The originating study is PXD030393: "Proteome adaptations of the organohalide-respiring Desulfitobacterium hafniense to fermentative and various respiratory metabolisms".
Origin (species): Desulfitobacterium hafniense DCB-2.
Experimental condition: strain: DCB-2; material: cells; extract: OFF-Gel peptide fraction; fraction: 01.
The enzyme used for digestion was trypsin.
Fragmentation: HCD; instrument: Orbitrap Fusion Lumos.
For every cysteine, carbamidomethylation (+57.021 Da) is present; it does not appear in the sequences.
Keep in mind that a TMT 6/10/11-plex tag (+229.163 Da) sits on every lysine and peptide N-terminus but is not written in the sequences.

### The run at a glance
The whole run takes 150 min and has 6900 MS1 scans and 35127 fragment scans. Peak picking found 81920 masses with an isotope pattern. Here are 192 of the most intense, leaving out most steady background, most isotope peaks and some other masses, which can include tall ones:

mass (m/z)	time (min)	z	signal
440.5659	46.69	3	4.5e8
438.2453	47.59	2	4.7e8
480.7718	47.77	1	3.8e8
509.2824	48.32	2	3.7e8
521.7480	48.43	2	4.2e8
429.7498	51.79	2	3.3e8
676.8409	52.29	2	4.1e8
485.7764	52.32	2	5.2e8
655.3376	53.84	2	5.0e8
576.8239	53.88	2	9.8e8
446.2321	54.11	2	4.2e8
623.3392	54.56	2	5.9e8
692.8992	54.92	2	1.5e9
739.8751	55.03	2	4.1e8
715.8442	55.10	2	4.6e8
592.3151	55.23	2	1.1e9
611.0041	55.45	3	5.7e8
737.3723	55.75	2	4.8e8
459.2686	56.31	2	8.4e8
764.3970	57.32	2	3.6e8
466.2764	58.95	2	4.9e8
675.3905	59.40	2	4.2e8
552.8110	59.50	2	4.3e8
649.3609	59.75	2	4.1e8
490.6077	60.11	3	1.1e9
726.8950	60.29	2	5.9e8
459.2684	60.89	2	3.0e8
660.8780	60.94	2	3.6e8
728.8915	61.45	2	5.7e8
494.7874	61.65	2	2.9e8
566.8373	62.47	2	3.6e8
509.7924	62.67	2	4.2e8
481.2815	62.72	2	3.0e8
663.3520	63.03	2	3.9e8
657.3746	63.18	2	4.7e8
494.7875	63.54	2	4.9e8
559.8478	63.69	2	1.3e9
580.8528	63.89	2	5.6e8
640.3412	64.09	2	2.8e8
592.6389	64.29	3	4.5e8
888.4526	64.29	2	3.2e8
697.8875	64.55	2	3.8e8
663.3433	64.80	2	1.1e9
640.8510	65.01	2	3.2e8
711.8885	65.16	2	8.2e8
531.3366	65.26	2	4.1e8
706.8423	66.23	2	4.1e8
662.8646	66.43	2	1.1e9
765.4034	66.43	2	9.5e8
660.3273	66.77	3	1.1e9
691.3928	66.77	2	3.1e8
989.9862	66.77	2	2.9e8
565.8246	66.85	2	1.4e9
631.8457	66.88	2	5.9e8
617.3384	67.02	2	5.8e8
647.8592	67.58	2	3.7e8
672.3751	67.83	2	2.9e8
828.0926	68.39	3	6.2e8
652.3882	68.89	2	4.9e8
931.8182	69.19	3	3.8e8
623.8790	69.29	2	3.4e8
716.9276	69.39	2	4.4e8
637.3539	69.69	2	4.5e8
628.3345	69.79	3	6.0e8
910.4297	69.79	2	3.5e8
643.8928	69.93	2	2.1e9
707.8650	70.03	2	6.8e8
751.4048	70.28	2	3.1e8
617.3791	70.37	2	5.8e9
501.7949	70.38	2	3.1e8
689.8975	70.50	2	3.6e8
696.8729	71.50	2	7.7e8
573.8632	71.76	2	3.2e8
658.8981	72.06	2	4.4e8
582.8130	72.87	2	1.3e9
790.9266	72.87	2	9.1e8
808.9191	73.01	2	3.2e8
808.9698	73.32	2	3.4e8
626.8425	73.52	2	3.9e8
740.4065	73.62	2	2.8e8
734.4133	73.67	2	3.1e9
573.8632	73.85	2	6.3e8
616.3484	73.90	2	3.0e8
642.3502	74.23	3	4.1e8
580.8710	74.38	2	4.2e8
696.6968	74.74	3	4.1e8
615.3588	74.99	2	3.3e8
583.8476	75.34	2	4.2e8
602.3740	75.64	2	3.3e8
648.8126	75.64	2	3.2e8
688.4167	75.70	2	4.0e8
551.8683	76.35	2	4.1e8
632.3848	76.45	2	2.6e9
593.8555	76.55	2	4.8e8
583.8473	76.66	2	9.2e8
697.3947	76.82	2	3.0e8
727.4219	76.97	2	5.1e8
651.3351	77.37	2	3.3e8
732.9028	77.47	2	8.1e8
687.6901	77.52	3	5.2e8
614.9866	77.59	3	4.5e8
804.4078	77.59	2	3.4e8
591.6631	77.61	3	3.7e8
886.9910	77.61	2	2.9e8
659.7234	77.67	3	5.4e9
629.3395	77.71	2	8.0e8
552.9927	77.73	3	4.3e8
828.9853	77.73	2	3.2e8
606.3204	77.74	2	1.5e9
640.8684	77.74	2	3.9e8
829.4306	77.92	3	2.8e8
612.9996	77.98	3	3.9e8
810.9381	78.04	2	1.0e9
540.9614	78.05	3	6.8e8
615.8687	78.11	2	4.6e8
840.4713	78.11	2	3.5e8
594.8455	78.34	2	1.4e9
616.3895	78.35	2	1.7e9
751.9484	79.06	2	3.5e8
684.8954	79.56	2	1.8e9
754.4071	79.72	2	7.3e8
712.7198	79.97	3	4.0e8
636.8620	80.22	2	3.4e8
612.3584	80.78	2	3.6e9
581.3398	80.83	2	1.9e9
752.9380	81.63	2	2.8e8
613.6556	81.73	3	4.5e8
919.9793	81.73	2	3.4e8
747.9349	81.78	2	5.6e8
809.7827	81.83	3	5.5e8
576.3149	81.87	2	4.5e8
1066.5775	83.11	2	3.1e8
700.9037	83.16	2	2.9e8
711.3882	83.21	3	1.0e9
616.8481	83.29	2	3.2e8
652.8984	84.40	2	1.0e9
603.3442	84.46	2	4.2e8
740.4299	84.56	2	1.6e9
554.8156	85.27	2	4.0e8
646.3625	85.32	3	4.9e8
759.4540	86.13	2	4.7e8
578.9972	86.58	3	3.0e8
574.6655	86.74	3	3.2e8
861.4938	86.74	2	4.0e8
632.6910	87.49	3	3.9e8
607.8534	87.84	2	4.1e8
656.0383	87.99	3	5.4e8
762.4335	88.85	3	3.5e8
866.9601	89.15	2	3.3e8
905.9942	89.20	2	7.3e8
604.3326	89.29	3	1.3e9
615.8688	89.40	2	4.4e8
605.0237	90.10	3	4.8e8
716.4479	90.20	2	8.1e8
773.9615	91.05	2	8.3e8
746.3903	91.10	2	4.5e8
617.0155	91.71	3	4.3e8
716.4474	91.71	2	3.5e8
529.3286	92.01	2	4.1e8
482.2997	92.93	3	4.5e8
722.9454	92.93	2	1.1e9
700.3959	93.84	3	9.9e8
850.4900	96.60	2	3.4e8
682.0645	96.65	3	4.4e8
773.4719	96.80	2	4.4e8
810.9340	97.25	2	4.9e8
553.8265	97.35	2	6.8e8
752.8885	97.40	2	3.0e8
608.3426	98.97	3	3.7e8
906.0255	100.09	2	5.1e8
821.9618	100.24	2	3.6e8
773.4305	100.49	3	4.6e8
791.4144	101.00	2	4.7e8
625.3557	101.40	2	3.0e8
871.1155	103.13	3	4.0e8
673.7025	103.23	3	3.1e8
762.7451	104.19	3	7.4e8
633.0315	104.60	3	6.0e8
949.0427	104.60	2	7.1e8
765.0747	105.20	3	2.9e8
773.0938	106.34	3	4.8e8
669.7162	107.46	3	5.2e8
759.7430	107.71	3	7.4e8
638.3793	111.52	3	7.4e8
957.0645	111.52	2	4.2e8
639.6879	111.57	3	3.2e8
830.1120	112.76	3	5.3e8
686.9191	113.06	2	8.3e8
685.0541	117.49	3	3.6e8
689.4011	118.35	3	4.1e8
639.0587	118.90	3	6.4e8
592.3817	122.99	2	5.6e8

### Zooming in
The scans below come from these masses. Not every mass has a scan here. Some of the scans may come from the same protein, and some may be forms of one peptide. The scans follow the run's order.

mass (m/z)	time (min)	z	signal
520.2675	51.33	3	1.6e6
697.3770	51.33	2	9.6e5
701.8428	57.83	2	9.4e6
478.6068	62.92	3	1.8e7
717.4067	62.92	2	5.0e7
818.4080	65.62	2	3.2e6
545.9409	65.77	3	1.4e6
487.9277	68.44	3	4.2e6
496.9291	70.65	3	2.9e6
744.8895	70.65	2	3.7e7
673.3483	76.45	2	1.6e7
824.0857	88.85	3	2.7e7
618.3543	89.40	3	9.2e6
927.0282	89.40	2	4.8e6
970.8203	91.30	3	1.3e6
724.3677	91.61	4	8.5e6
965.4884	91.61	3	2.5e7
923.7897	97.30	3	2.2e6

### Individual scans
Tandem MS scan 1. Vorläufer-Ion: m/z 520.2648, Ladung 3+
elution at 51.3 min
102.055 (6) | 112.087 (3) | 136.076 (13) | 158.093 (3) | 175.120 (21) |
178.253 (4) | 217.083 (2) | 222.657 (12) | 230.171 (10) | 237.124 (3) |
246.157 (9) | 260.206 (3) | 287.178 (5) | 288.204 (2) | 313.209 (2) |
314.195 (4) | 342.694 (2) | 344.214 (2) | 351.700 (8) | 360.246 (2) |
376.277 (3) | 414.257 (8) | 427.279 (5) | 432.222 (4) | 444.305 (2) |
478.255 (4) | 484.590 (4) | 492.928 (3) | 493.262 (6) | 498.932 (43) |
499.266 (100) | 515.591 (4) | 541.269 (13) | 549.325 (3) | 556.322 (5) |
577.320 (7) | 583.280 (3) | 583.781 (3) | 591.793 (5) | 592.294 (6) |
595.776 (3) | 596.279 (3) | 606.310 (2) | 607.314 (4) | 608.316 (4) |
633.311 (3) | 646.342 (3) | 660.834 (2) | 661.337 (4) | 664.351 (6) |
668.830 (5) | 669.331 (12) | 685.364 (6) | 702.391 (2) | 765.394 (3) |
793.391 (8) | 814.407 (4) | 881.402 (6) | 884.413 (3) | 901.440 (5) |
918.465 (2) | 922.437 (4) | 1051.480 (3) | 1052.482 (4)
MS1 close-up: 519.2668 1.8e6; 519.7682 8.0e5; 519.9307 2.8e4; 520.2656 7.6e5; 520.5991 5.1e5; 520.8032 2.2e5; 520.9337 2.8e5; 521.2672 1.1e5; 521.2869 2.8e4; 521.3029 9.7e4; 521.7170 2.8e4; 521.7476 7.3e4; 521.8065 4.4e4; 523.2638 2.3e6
Proposed peptide: M[+15.9949]TYSEEEIRR
ID confidence: confident
Source protein: 3-isopropylmalate dehydrogenase (leuB, Q24XT2)
Fragment assignments:
102.06,imm(E)
112.09,imm(R-NH3)
136.08,imm(Y)
158.09,y_1-NH3+
175.12,y_1+
222.66,y_3++
230.17,tag ion
287.18,y_4++
313.21,y_2-H2O+
314.20,y_2-NH3+
342.69,y_5-H2O++
351.70,y_5++
414.26,b_2-CH4SO+
427.28,y_3-NH3+
444.31,y_3+
478.26,b_2+
498.93,prec-CH4SO+++
541.27,y_8++
556.32,y_4-NH3+
577.32,b_3-CH4SO+
583.28,y_9-NH3++
583.78,y_9-NH3++ iso1
591.79,y_9++
592.29,y_9++ iso1
664.35,b_4-CH4SO+
685.36,y_5-NH3+
702.39,y_5+
793.39,b_5-CH4SO+
814.41,y_6-NH3+
901.44,y_7-NH3+
918.47,y_7+
922.44,b_6-CH4SO+
1051.48,b_7-CH4SO+
1052.48,b_7-CH4SO+ iso1

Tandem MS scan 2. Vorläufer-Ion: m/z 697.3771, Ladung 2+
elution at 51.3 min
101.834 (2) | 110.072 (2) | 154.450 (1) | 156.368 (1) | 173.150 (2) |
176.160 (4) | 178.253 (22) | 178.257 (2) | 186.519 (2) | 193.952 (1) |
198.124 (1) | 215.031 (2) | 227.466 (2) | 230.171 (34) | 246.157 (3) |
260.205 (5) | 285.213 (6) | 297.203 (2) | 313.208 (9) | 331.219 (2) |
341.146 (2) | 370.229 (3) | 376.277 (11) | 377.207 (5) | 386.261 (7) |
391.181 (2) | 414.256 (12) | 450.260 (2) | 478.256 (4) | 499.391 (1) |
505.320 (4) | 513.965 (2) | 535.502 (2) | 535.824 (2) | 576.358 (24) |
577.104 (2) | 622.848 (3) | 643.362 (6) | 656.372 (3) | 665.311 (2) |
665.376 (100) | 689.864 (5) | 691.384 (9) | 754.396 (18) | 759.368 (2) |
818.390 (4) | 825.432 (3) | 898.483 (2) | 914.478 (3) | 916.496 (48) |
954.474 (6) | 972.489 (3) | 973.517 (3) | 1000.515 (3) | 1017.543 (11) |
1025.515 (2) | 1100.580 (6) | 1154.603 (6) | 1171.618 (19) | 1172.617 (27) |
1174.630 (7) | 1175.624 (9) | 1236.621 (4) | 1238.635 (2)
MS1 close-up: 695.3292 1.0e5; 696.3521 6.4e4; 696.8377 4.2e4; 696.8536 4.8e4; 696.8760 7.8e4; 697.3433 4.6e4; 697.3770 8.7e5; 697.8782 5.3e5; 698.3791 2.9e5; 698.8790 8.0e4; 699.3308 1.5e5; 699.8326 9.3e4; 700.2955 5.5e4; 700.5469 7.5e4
Proposed peptide: M[+15.9949]TPQDAEK
ID confidence: confident
Source protein: Phosphate propanoyltransferase (Dhaf_4034, B8FT28)
Fragment assignments:
230.17,tag ion
341.15,internal PQD
376.28,y_1+
377.21,b_1+
414.26,b_2-CH4SO+
450.26,a_2+
478.26,b_2+
505.32,y_2+
576.36,y_3+
665.38,prec-CH4SO++
691.38,y_4+
754.40,b_5-CH4SO+
818.39,b_5+
825.43,b_6-CH4SO+
898.48,y_6-H2O+
916.50,y_6+
954.47,b_7-CH4SO+
1000.52,y_7-NH3+
1017.54,y_7+

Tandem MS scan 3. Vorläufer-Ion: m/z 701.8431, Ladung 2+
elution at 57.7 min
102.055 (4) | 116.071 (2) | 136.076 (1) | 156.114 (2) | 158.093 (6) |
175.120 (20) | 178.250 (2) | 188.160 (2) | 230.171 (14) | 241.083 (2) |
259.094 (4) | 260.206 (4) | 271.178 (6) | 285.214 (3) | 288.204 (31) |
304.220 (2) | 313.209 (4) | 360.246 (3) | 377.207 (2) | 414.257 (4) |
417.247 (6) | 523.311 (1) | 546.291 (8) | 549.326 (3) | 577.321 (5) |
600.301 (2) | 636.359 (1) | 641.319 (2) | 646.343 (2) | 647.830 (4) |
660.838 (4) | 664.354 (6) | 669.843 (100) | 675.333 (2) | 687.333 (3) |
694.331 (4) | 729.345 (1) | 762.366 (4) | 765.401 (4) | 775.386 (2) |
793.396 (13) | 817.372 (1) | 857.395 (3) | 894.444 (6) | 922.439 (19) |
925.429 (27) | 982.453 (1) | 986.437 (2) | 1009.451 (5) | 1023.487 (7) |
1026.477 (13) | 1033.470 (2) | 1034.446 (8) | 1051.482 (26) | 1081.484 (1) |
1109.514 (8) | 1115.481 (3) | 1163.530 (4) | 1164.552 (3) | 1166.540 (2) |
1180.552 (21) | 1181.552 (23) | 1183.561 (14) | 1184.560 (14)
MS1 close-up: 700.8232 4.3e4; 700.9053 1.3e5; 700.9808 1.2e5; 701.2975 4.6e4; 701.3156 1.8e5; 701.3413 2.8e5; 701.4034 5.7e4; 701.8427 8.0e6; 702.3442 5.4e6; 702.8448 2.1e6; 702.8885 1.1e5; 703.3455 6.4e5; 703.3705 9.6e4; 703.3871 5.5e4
Against scan 1, the neutral mass is about 156.10 Da lighter. Recurring here: that scan's y_1+. Moved by the same mass: scan 1's y_3+ to 288.20 (y_2+ here), y_5+ to 546.29 (y_4+ here), y_7+ to 762.37 (y_6+ here).
Proposed peptide: M[+15.9949]TYSEEEIR
ID confidence: confident
Source protein: 3-isopropylmalate dehydrogenase (leuB, Q24XT2)
Fragment assignments:
102.06,imm(E)
136.08,imm(Y)
158.09,y_1-NH3+
175.12,y_1+
230.17,tag ion
271.18,y_2-NH3+
288.20,y_2+
377.21,b_1+
414.26,b_2-CH4SO+
417.25,y_3+
546.29,y_4+
577.32,b_3-CH4SO+
641.32,b_3+
664.35,b_4-CH4SO+
669.84,prec-CH4SO++
675.33,y_5+
762.37,y_6+
793.40,b_5-CH4SO+
857.40,b_5+
922.44,b_6-CH4SO+
925.43,y_7+
986.44,b_6+
1009.45,y_8-NH3+
1026.48,y_8+
1051.48,b_7-CH4SO+
1115.48,b_7+

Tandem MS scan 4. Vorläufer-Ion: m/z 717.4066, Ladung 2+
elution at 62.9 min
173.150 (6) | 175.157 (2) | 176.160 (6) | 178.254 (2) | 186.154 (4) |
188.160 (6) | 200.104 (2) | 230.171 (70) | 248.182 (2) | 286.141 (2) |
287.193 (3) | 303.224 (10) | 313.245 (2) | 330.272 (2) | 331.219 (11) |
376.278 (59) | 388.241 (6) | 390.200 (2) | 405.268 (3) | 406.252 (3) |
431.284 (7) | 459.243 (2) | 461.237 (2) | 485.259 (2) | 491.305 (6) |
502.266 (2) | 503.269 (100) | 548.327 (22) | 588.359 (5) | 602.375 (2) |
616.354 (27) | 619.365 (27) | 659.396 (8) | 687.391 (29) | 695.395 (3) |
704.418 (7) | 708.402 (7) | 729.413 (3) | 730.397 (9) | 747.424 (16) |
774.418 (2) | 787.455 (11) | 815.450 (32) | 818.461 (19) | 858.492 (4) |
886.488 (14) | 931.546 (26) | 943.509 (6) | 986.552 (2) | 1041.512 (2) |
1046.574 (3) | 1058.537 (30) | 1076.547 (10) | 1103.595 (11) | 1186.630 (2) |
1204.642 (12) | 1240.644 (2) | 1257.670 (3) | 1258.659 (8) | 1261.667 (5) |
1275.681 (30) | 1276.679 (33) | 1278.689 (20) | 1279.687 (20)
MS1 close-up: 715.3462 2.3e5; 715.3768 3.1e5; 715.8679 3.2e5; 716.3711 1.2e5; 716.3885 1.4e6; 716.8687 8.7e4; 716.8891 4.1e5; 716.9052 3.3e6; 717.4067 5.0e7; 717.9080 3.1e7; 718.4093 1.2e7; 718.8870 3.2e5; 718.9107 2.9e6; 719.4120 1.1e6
Proposed peptide: TGDLAQAGDK
ID confidence: confident
Source protein: 3-isopropylmalate dehydrogenase (leuB, Q24XT2)
Fragment assignments:
200.10,internal AQ
230.17,tag ion
286.14,internal GDL
303.22,a_1+
331.22,b_1+
376.28,y_1+
388.24,b_2+
485.26,b_3-H2O+
491.31,y_2+
503.27,b_3+
548.33,y_3+
588.36,a_4+
616.35,b_4+
619.37,y_4+
659.40,a_5+
687.39,b_5+
708.40,prec-H2O++
729.41,y_5-H2O+
730.40,y_5-NH3+
747.42,y_5+
787.46,a_6+
815.45,b_6+
818.46,y_6+
858.49,a_7+
886.49,b_7+
931.55,y_7+
943.51,b_8+
1041.51,b_9-NH3+
1046.57,y_8+
1058.54,b_9+
1103.60,y_9+

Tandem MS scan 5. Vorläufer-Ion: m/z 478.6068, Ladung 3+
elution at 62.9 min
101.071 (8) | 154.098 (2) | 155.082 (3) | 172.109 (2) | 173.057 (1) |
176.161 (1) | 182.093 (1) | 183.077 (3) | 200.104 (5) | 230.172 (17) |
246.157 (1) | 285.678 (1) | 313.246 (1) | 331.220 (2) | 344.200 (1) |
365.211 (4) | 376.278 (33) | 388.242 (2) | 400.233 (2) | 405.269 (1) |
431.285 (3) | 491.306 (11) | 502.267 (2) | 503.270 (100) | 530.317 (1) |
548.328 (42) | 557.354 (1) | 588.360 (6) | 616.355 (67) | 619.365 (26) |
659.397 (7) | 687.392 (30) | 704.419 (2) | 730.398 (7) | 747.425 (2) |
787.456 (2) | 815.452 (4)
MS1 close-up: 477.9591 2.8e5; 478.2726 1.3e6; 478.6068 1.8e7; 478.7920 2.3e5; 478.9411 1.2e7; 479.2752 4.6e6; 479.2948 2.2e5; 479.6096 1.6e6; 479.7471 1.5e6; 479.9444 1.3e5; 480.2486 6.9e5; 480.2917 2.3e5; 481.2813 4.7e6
Same neutral mass as scan 4, in a different charge state and at about the same time. Recurring here: that scan's b_4+, b_5+, b_6+, y_1+, y_2+, y_3+, y_4+ and y_5+.
Proposed peptide: TGDLAQAGDK
ID confidence: confident
Source protein: 3-isopropylmalate dehydrogenase (leuB, Q24XT2)
Fragment assignments:
101.07,imm(Q)
172.11,internal AQ-CO
173.06,internal GD
200.10,internal AQ
230.17,tag ion
246.16,y_2++
331.22,b_1+
365.21,y_5-H2O++
376.28,y_1+
388.24,b_2+
491.31,y_2+
503.27,b_3+
530.32,y_3-H2O+
548.33,y_3+
588.36,a_4+
616.36,b_4+
619.37,y_4+
659.40,a_5+
687.39,b_5+
730.40,y_5-NH3+
747.43,y_5+
787.46,a_6+
815.45,b_6+

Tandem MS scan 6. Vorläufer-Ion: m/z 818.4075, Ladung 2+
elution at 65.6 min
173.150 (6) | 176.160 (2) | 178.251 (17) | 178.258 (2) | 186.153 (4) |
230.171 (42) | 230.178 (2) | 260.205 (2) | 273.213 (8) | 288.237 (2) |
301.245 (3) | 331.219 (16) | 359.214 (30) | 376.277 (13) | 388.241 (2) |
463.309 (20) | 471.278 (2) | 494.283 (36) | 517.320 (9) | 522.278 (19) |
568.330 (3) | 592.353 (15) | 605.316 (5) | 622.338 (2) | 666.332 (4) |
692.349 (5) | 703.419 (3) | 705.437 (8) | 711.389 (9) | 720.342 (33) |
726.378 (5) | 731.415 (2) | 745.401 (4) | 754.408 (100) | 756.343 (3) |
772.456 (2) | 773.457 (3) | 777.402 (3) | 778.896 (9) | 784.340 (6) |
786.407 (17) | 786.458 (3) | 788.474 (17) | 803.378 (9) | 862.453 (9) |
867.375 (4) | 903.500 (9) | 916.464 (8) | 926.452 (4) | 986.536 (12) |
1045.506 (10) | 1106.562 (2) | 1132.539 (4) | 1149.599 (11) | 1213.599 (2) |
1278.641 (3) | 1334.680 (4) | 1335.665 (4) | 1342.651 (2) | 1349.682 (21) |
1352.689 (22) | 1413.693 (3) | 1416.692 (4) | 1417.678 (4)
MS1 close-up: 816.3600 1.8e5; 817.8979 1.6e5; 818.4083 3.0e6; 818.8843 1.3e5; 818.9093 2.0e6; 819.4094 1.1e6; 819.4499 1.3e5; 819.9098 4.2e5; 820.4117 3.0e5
Proposed peptide: EYM[+15.9949]DM[+15.9949]IESK
ID confidence: confident
Source protein: Altronate dehydratase (Dhaf_4418, B8FVM1)
Fragment assignments:
230.17,tag ion
331.22,a_1+
359.21,b_1+
376.28,y_1+
463.31,y_2+
494.28,a_2+
522.28,b_2+
592.35,y_3+
605.32,b_3-CH4SO+
705.44,y_4+
720.34,b_4-CH4SO+
756.34,a_4+
784.34,b_4+
786.41,prec-CH4SO++
788.47,y_5-CH4SO+
867.38,b_5-CH4SO+
903.50,y_6-CH4SO+
1213.60,y_8-CH4SO+

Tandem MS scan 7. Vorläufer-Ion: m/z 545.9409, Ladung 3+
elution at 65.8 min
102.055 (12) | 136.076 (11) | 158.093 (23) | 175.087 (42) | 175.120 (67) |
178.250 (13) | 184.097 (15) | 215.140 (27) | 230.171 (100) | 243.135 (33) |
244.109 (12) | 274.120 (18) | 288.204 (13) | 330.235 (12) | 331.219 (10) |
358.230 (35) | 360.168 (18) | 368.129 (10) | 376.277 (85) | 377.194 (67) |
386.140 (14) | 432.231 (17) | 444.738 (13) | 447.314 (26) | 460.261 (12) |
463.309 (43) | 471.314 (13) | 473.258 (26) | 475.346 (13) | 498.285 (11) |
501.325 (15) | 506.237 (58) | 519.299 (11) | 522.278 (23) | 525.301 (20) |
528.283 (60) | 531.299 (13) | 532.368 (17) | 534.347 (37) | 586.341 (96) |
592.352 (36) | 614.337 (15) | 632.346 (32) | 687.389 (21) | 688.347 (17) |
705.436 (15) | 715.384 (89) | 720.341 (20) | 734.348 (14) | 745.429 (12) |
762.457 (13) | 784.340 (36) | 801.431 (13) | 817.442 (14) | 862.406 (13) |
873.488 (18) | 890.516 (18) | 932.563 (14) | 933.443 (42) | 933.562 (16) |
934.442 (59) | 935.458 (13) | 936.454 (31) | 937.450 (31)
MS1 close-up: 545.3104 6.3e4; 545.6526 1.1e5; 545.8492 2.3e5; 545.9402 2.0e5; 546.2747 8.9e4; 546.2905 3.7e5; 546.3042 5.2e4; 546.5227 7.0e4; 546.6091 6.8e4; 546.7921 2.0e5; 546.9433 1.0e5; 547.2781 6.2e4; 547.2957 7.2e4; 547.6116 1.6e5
The same neutral mass as scan 6, at another charge and at about the same time. Shared peaks include scan 6's b_2+, b_4+, y_1+, y_2+, y_3+ and y_4+.
Proposed peptide: EYM[+15.9949]DM[+15.9949]IESK
ID confidence: probable
Source protein: Altronate dehydratase (Dhaf_4418, B8FVM1)
Fragment assignments:
102.06,imm(E)
136.08,imm(Y)
230.17,tag ion
331.22,a_1+
376.28,y_1+
463.31,y_2+
522.28,b_2+
592.35,y_3+
705.44,y_4+
720.34,b_4-CH4SO+
784.34,b_4+

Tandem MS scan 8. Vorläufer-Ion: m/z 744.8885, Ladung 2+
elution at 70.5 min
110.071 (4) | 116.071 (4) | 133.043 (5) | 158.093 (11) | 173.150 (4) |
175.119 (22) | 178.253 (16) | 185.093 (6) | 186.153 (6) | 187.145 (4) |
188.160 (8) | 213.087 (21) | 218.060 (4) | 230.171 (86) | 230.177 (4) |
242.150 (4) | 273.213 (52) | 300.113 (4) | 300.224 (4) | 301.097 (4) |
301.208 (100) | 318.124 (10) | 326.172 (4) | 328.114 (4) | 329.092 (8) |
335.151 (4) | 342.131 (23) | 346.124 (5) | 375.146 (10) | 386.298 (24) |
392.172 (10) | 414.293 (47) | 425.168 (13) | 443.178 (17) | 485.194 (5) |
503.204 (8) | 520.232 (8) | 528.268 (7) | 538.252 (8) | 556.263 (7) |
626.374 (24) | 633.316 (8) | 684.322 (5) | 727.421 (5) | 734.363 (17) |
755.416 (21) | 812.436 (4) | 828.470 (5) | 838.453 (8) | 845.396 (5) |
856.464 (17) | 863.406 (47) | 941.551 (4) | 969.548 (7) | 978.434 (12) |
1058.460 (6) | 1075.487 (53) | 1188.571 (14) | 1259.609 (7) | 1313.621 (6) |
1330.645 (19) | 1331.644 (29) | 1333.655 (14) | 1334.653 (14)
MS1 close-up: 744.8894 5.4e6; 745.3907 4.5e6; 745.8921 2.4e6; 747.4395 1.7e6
Proposed peptide: ALPDETLQGCR
ID confidence: confident
Source protein: 3-isopropylmalate dehydrogenase (leuB, Q24XT2)
Fragment assignments:
133.04,imm(C(cam))
158.09,y_1-NH3+
175.12,y_1+
185.09,internal PD-CO
213.09,internal PD
218.06,internal GC
230.17,tag ion
242.15,internal LQ
273.21,a_1+
301.21,b_1+
318.12,y_2-NH3+
326.17,internal LPD
328.11,internal DET-H2O
335.15,y_2+
342.13,internal PDE
346.12,internal DET
375.15,y_3-NH3+
386.30,a_2+
392.17,y_3+
414.29,b_2+
443.18,internal PDET
503.20,y_4-NH3+
520.23,y_4+
538.25,y_9++
556.26,internal PDETL
626.37,b_4+
633.32,y_5+
684.32,internal PDETLQ
727.42,a_5+
734.36,y_6+
755.42,b_5+
828.47,a_6+
838.45,b_6-H2O+
845.40,y_7-H2O+
856.46,b_6+
863.41,y_7+
941.55,a_7+
969.55,b_7+
978.43,y_8+
1058.46,y_9-NH3+
1075.49,y_9+
1188.57,y_10+

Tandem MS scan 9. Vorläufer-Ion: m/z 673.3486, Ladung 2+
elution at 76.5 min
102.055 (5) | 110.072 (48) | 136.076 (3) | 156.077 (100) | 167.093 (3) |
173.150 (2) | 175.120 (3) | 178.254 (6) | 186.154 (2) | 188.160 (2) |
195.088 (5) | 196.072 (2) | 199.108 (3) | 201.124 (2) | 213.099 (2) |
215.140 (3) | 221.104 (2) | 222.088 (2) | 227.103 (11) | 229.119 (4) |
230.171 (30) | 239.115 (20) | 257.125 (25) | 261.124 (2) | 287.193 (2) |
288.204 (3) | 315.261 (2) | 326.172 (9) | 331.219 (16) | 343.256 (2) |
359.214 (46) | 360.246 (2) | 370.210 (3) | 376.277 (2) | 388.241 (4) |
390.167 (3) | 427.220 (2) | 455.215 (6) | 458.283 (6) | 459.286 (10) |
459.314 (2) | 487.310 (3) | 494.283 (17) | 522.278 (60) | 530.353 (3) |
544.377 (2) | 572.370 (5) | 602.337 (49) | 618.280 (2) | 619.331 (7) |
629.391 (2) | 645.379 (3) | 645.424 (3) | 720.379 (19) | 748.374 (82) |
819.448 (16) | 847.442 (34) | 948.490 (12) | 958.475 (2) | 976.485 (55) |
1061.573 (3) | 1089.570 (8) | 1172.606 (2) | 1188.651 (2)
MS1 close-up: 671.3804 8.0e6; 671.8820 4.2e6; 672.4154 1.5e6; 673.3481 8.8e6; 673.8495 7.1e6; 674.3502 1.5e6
Proposed peptide: EYPEVELTH
ID confidence: confident
Source protein: 3-isopropylmalate dehydrogenase (leuB, Q24XT2)
Fragment assignments:
102.06,imm(E)
110.07,imm(H)
136.08,imm(Y)
156.08,y_1+
199.11,internal PE-CO
201.12,internal EV-CO
215.14,internal LT
227.10,internal PE
229.12,internal EV
230.17,tag ion
239.12,y_2-H2O+
257.13,y_2+
261.12,internal YP
326.17,internal PEV
331.22,a_1+
359.21,b_1+
370.21,y_3+
390.17,internal YPE
455.22,internal PEVE
494.28,a_2+
522.28,b_2+
619.33,b_3+
720.38,a_4+
748.37,b_4+
819.45,a_5+
847.44,b_5+
948.49,a_6+
958.48,b_6-H2O+
976.49,b_6+
1061.57,a_7+
1089.57,b_7+
1172.61,b_8-H2O+

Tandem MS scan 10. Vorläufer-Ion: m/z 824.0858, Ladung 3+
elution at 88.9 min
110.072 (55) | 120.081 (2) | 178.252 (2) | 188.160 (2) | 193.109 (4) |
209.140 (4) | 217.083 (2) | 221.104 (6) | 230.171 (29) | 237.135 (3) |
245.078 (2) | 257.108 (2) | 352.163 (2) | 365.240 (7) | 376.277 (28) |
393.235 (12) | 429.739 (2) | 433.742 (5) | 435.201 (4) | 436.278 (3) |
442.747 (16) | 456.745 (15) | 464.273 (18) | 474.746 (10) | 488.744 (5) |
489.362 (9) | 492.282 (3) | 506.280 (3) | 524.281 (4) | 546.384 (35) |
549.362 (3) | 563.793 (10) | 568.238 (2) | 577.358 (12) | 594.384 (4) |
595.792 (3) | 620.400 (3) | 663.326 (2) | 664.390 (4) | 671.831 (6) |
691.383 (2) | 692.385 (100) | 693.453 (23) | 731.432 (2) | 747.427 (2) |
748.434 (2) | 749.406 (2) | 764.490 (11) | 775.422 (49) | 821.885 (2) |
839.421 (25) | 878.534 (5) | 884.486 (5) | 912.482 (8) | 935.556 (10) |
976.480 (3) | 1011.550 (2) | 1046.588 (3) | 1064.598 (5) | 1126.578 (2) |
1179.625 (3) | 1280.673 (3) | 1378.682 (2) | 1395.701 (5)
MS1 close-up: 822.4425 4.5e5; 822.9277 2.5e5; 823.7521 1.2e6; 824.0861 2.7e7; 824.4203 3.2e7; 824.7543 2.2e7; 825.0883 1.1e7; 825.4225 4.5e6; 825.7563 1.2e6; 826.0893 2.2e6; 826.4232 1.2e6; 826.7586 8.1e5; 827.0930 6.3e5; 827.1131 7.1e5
Proposed peptide: YALDM[+15.9949]HVDTDEGNAFGLK
ID confidence: confident
Source protein: Phosphate propanoyltransferase (Dhaf_4034, B8FT28)
Fragment assignments:
110.07,imm(H)
120.08,imm(F)
209.14,internal HV-CO
217.08,internal DT
230.17,tag ion
237.14,internal HV
245.08,internal DE
352.16,internal HVD
365.24,a_1+
376.28,y_1+
393.24,b_1+
436.28,a_2+
464.27,b_2+
488.74,b_6++
489.36,y_2+
546.38,y_3+
549.36,a_3+
577.36,b_3+
595.79,b_8++
664.39,a_4+
692.39,b_4+
693.45,y_4+
764.49,y_5+
775.42,b_5-CH4SO+
839.42,b_5+
878.53,y_6+
912.48,b_6-CH4SO+
935.56,y_7+
976.48,b_6+
1011.55,b_7-CH4SO+
1046.59,y_8-H2O+
1064.60,y_8+
1126.58,b_8-CH4SO+
1179.63,y_9+
1280.67,y_10+
1378.68,y_11-NH3+
1395.70,y_11+

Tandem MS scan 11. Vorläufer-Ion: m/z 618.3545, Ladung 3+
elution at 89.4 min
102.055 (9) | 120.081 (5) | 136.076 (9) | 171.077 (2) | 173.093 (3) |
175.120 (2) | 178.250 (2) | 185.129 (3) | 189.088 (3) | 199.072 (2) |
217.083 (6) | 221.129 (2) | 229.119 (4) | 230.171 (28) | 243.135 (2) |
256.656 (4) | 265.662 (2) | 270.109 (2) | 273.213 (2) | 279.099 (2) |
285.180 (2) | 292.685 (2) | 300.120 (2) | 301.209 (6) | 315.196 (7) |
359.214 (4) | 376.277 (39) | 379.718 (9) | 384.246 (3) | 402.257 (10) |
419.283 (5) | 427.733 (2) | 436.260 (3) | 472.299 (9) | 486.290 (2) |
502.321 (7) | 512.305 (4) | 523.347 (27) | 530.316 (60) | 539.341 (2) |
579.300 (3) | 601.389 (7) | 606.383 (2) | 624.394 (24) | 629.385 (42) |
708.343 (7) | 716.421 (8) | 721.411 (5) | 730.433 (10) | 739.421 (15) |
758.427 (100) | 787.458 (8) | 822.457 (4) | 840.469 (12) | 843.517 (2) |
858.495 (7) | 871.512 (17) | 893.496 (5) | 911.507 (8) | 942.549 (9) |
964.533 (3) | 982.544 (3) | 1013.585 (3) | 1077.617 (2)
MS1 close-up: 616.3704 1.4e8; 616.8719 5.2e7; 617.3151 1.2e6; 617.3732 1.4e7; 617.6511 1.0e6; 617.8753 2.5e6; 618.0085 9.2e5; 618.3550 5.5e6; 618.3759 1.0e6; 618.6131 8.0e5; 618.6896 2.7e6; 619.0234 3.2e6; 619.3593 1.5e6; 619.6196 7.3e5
Proposed peptide: ATQVELAATDTFK
ID confidence: confident
Source protein: Phosphate propanoyltransferase (Dhaf_4034, B8FT28)
Fragment assignments:
102.06,imm(E)
120.08,imm(F)
173.09,internal AT
185.13,internal LA
189.09,internal TD-CO
199.07,internal TD-H2O
217.08,internal TD
229.12,internal VE
230.17,tag ion
243.14,internal EL
273.21,a_1+
301.21,b_1+
376.28,y_1+
384.25,b_2-H2O+
402.26,b_2+
502.32,a_3+
512.31,b_3-H2O+
523.35,y_2+
530.32,b_3+
601.39,a_4+
606.38,y_3-H2O+
624.39,y_3+
629.39,b_4+
721.41,y_4-H2O+
730.43,a_5+
739.42,y_4+
758.43,b_5+
822.46,y_5-H2O+
840.47,y_5+
843.52,a_6+
871.51,b_6+
893.50,y_6-H2O+
911.51,y_6+
942.55,b_7+
964.53,y_7-H2O+
982.54,y_7+
1013.59,b_8+
1077.62,y_8-H2O+

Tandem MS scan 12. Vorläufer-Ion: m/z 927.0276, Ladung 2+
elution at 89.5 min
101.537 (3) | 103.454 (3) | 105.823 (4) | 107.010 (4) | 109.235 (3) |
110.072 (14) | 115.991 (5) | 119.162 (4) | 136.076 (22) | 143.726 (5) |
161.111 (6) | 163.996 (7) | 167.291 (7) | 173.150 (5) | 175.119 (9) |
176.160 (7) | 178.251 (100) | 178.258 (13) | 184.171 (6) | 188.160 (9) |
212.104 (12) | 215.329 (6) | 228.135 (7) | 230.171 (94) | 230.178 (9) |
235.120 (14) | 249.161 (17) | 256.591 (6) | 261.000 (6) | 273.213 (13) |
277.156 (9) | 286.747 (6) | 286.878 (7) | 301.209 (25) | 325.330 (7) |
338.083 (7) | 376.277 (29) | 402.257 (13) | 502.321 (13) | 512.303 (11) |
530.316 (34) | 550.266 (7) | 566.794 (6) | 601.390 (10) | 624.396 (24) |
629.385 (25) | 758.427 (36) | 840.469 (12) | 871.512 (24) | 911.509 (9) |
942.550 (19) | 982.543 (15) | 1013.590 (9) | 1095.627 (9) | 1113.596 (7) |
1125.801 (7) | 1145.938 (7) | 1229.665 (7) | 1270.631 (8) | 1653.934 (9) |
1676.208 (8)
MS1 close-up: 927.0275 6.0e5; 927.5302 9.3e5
The same neutral mass as scan 11, at another charge and at about the same time. The peaks in common include that scan's b_6+, b_7+, b_8+, y_1+, y_3+, y_5+, y_6+ and y_7+.
Proposed peptide: ATQVELAATDTFK
ID confidence: confident
Source protein: Phosphate propanoyltransferase (Dhaf_4034, B8FT28)
Fragment assignments:
230.17,tag ion
273.21,a_1+
301.21,b_1+
376.28,y_1+
402.26,b_2+
502.32,a_3+
512.30,b_3-H2O+
530.32,b_3+
601.39,a_4+
624.40,y_3+
629.39,b_4+
758.43,b_5+
840.47,y_5+
871.51,b_6+
911.51,y_6+
942.55,b_7+
982.54,y_7+
1013.59,b_8+
1095.63,y_8+
1229.67,b_10+

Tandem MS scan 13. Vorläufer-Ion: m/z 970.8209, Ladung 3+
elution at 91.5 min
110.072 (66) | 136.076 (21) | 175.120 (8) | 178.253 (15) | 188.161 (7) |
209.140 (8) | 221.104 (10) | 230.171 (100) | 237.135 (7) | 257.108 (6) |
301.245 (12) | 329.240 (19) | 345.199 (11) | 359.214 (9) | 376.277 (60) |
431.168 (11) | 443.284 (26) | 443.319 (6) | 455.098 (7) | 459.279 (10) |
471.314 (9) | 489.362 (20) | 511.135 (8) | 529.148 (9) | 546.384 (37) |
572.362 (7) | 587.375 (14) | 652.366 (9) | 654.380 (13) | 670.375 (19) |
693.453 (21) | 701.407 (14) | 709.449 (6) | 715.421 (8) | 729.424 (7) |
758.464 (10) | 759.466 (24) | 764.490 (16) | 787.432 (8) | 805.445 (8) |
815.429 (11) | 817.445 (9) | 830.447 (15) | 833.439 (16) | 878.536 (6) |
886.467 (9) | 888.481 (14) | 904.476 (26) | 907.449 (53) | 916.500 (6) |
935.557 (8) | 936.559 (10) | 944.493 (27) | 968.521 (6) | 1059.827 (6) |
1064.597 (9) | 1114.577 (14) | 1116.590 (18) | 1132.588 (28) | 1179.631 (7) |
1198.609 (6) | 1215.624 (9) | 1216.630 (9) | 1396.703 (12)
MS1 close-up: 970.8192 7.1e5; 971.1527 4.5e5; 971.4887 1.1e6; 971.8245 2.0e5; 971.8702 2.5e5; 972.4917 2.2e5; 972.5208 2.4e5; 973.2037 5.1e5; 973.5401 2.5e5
Compared with scan 10, this peptide measures about 440.21 Da heavier. Recurring here: that scan's y_2+, y_3+, y_4+, y_5+, y_6+, y_7+, y_8+ and y_9+. Shifted by that mass: scan 10's b_1+ to 833.44 (b_5+ here), b_2+ to 904.48 (b_6+ here), b_4+ to 1132.59 (b_8+ here).
Proposed peptide: VNP[+15.9949]NYALDM[+15.9949]HVDTDEGNAFGLK
ID confidence: possible
Other contenders: VNP[+15.9949]NYALDMH[+15.9949]VDTDEGNAFGLK [unlikely]
Source protein: Phosphate propanoyltransferase (Dhaf_4034, B8FT28), if the peptide is right
Fragment assignments, taking the likeliest candidate:
110.07,imm(H)
136.08,imm(Y)
209.14,internal HV-CO
230.17,tag ion
237.14,internal HV
301.25,a_1+
329.24,b_1+
376.28,y_1+
443.28,b_2+
489.36,y_2+
546.38,y_3+
652.37,b_4-H2O+
670.38,b_4+
693.45,y_4+
764.49,y_5+
805.45,a_5+
815.43,b_5-H2O+
833.44,b_5+
878.54,y_6+
886.47,b_6-H2O+
904.48,b_6+
935.56,y_7+
1064.60,y_8+
1114.58,b_8-H2O+
1132.59,b_8+
1179.63,y_9+
1215.62,b_9-CH4SO+
1216.63,b_9-CH4SO+ iso1

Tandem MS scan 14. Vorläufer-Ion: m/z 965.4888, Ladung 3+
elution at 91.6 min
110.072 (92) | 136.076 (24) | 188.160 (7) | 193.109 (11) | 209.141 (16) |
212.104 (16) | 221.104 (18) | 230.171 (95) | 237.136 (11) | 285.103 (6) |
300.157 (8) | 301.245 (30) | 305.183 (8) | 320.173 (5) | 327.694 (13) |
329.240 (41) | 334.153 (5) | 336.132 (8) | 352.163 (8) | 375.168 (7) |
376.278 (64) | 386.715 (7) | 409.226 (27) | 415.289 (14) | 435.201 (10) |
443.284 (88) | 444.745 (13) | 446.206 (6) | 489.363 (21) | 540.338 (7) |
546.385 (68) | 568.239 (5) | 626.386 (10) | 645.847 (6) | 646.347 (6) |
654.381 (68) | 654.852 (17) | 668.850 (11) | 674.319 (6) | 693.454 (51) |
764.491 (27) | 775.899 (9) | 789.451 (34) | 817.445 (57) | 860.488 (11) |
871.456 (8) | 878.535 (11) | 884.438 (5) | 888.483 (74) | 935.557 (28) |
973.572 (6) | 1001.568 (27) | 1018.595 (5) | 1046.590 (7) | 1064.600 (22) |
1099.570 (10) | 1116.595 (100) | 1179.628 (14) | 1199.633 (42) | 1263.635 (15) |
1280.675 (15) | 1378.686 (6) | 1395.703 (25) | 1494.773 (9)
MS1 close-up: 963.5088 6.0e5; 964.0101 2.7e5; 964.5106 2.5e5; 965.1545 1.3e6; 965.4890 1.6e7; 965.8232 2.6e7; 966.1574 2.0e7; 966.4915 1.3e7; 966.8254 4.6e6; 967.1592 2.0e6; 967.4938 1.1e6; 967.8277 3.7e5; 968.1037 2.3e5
Against scan 10, the neutral mass is about 424.21 Da heavier. The peaks in common include scan 10's y_4+, y_5+, y_6+, y_7+, y_8+, y_9+, y_10+ and y_11+. Moved by the same mass: scan 10's b_1+ to 817.45 (b_5+ here), b_2+ to 888.48 (b_6+ here), b_3+ to 1001.57 (b_7+ here), b_4+ to 1116.60 (b_8+ here), b_5+ to 1263.64 (b_9+ here).
Proposed peptide: VNPNYALDM[+15.9949]HVDTDEGNAFGLK
ID confidence: confident
Source protein: Phosphate propanoyltransferase (Dhaf_4034, B8FT28)
Fragment assignments:
110.07,imm(H)
136.08,imm(Y)
209.14,internal HV-CO
212.10,internal NP
230.17,tag ion
237.14,internal HV
285.10,internal M[+15.9949]H
300.16,internal ALD
301.25,a_1+
329.24,b_1+
352.16,internal HVD
375.17,internal PNY
376.28,y_1+
415.29,a_2+
443.28,b_2+
446.21,internal PNYA
489.36,y_2+
540.34,b_3+
546.39,y_3+
626.39,a_4+
654.38,b_4+
674.32,internal PNYALD
693.45,y_4+
764.49,y_5+
789.45,a_5+
817.45,b_5+
860.49,a_6+
871.46,b_6-NH3+
878.54,y_6+
888.48,b_6+
935.56,y_7+
973.57,a_7+
1001.57,b_7+
1046.59,y_8-H2O+
1064.60,y_8+
1099.57,b_8-NH3+
1116.60,b_8+
1179.63,y_9+
1199.63,b_9-CH4SO+
1263.64,b_9+
1280.68,y_10+
1378.69,y_11-NH3+
1395.70,y_11+
1494.77,y_12+

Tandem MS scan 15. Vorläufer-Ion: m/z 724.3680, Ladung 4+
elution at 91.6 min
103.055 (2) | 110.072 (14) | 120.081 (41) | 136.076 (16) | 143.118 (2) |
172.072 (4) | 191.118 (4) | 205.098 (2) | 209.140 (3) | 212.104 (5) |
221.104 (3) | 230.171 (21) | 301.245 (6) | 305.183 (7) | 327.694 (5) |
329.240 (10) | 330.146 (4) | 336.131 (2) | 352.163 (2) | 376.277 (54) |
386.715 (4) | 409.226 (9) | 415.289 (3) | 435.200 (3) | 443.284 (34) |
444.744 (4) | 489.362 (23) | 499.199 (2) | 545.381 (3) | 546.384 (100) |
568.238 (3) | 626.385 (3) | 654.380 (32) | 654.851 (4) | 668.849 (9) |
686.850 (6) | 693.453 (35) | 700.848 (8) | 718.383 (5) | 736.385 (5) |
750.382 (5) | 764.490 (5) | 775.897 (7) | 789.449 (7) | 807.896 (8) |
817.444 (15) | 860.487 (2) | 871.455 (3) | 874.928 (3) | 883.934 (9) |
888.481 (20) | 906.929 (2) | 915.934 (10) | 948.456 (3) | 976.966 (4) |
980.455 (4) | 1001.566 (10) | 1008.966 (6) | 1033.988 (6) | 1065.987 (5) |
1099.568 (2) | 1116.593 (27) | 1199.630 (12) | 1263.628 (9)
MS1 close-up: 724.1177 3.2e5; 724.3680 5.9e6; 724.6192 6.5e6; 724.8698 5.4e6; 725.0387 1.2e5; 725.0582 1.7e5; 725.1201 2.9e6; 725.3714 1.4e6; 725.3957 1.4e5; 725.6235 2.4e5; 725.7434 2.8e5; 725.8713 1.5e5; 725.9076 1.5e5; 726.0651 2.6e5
Same neutral mass as scan 14, in a different charge state and at about the same time. Recurring here: scan 14's b_7+, b_8+, b_9+, y_1+, y_2+, y_3+, y_4+ and y_5+.
Proposed peptide: VNPNYALDM[+15.9949]HVDTDEGNAFGLK
ID confidence: confident
Source protein: Phosphate propanoyltransferase (Dhaf_4034, B8FT28)
Fragment assignments:
110.07,imm(H)
120.08,imm(F)
136.08,imm(Y)
172.07,internal GN
205.10,internal FG
212.10,internal NP
230.17,tag ion
301.25,a_1+
329.24,b_1+
352.16,internal HVD
376.28,y_1+
415.29,a_2+
443.28,b_2+
489.36,y_2+
499.20,internal DM[+15.9949]HV
546.38,y_3+
626.39,a_4+
654.38,b_4+
693.45,y_4+
700.85,b_10++
750.38,b_11++
764.49,y_5+
789.45,a_5+
807.90,b_12++
817.44,b_5+
860.49,a_6+
871.46,b_6-NH3+
888.48,b_6+
906.93,b_14-H2O++
915.93,b_14++
980.46,b_15++
1001.57,b_7+
1008.97,b_16++
1065.99,b_17++
1099.57,b_8-NH3+
1116.59,b_8+
1199.63,b_9-CH4SO+
1263.63,b_9+

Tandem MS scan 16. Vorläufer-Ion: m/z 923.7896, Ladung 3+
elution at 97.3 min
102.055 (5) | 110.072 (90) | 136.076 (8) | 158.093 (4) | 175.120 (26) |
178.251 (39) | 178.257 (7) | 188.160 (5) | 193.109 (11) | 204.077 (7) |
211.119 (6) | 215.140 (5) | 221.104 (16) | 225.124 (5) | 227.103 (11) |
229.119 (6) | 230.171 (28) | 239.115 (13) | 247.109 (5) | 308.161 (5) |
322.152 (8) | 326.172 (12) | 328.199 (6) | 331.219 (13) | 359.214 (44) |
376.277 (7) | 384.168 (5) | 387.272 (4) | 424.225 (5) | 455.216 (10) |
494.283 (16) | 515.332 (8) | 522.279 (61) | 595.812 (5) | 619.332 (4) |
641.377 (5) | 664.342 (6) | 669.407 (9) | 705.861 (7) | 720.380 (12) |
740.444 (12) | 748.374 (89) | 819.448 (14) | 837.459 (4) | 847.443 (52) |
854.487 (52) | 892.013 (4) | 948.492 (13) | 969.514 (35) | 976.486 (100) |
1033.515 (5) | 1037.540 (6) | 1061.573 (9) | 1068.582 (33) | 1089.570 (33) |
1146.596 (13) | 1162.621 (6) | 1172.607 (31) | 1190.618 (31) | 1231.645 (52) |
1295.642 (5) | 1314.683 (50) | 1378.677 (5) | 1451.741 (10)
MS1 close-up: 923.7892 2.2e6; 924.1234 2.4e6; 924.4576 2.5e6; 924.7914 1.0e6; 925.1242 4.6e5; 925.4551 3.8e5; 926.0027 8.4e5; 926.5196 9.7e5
Against scan 9, the neutral mass is about 1423.66 Da heavier. Shared peaks include that scan's b_1+, b_2+, b_3+, b_4+, b_5+, b_6+ and b_7+.
Proposed peptide: EYPEVELTHM[+15.9949]YVDNAAM[+15.9949]QLVR
ID confidence: confident
Source protein: 3-isopropylmalate dehydrogenase (leuB, Q24XT2)
Fragment assignments:
102.06,imm(E)
110.07,imm(H)
136.08,imm(Y)
158.09,y_1-NH3+
175.12,y_1+
211.12,internal TH-CO
215.14,internal LT
221.10,internal TH-H2O
227.10,internal PE
229.12,internal EV
230.17,tag ion
239.12,internal TH
308.16,internal PEV-H2O
326.17,internal PEV
331.22,a_1+
359.21,b_1+
387.27,y_3+
455.22,internal PEVE
494.28,a_2+
515.33,y_4+
522.28,b_2+
619.33,b_3+
664.34,b_9++
669.41,y_6-CH4SO+
720.38,a_4+
740.44,y_7-CH4SO+
748.37,b_4+
819.45,a_5+
847.44,b_5+
854.49,y_8-CH4SO+
948.49,a_6+
969.51,y_9-CH4SO+
976.49,b_6+
1033.52,y_9+
1061.57,a_7+
1068.58,y_10-CH4SO+
1089.57,b_7+
1162.62,a_8+
1172.61,b_8-H2O+
1190.62,b_8+
1231.65,y_11-CH4SO+
1295.64,y_11+
1378.68,y_12-CH4SO+

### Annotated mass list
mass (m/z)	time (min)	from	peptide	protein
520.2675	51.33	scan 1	M[+15.9949]TYSEEEIRR	leuB
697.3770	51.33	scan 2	M[+15.9949]TPQDAEK	Phosphate propanoyltransferase (B8FT28)
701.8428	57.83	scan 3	M[+15.9949]TYSEEEIR	leuB
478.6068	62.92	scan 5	TGDLAQAGDK	leuB
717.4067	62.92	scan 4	TGDLAQAGDK	leuB
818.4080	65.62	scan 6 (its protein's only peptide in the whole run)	EYM[+15.9949]DM[+15.9949]IESK	Altronate dehydratase (B8FVM1) (rests on one peptide)
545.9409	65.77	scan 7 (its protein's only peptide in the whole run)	EYM[+15.9949]DM[+15.9949]IESK	Altronate dehydratase (B8FVM1) (rests on one peptide)
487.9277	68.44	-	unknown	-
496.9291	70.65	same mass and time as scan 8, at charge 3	ALPDETLQGCR	leuB
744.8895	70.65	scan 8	ALPDETLQGCR	leuB
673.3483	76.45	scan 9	EYPEVELTH	leuB
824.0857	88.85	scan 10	YALDM[+15.9949]HVDTDEGNAFGLK	Phosphate propanoyltransferase (B8FT28)
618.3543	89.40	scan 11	ATQVELAATDTFK	Phosphate propanoyltransferase (B8FT28)
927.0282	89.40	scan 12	ATQVELAATDTFK	Phosphate propanoyltransferase (B8FT28)
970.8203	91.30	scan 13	VNP[+15.9949]NYALDM[+15.9949]HVDTDEGNAFGLK (uncertain)	Phosphate propanoyltransferase (B8FT28), if the peptide is right
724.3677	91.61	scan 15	VNPNYALDM[+15.9949]HVDTDEGNAFGLK	Phosphate propanoyltransferase (B8FT28)
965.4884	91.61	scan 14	VNPNYALDM[+15.9949]HVDTDEGNAFGLK	Phosphate propanoyltransferase (B8FT28)
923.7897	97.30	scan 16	EYPEVELTHM[+15.9949]YVDNAAM[+15.9949]QLVR	leuB

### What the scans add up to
- Scans 1, 3, 4, 5, 8, 9 and 16: 6 peptides of 3-isopropylmalate dehydrogenase (leuB, Q24XT2). These scans cover residues 53-63, 158-167, 208-228 and 328-337 of its 352 residues.
- Scans 2, 10, 11, 12, 14 and 15: 4 peptides of Phosphate propanoyltransferase (Dhaf_4034, B8FT28). These scans cover residues 71-83, 126-133 and 161-182 of its 192 residues. Scan 13 may belong here too.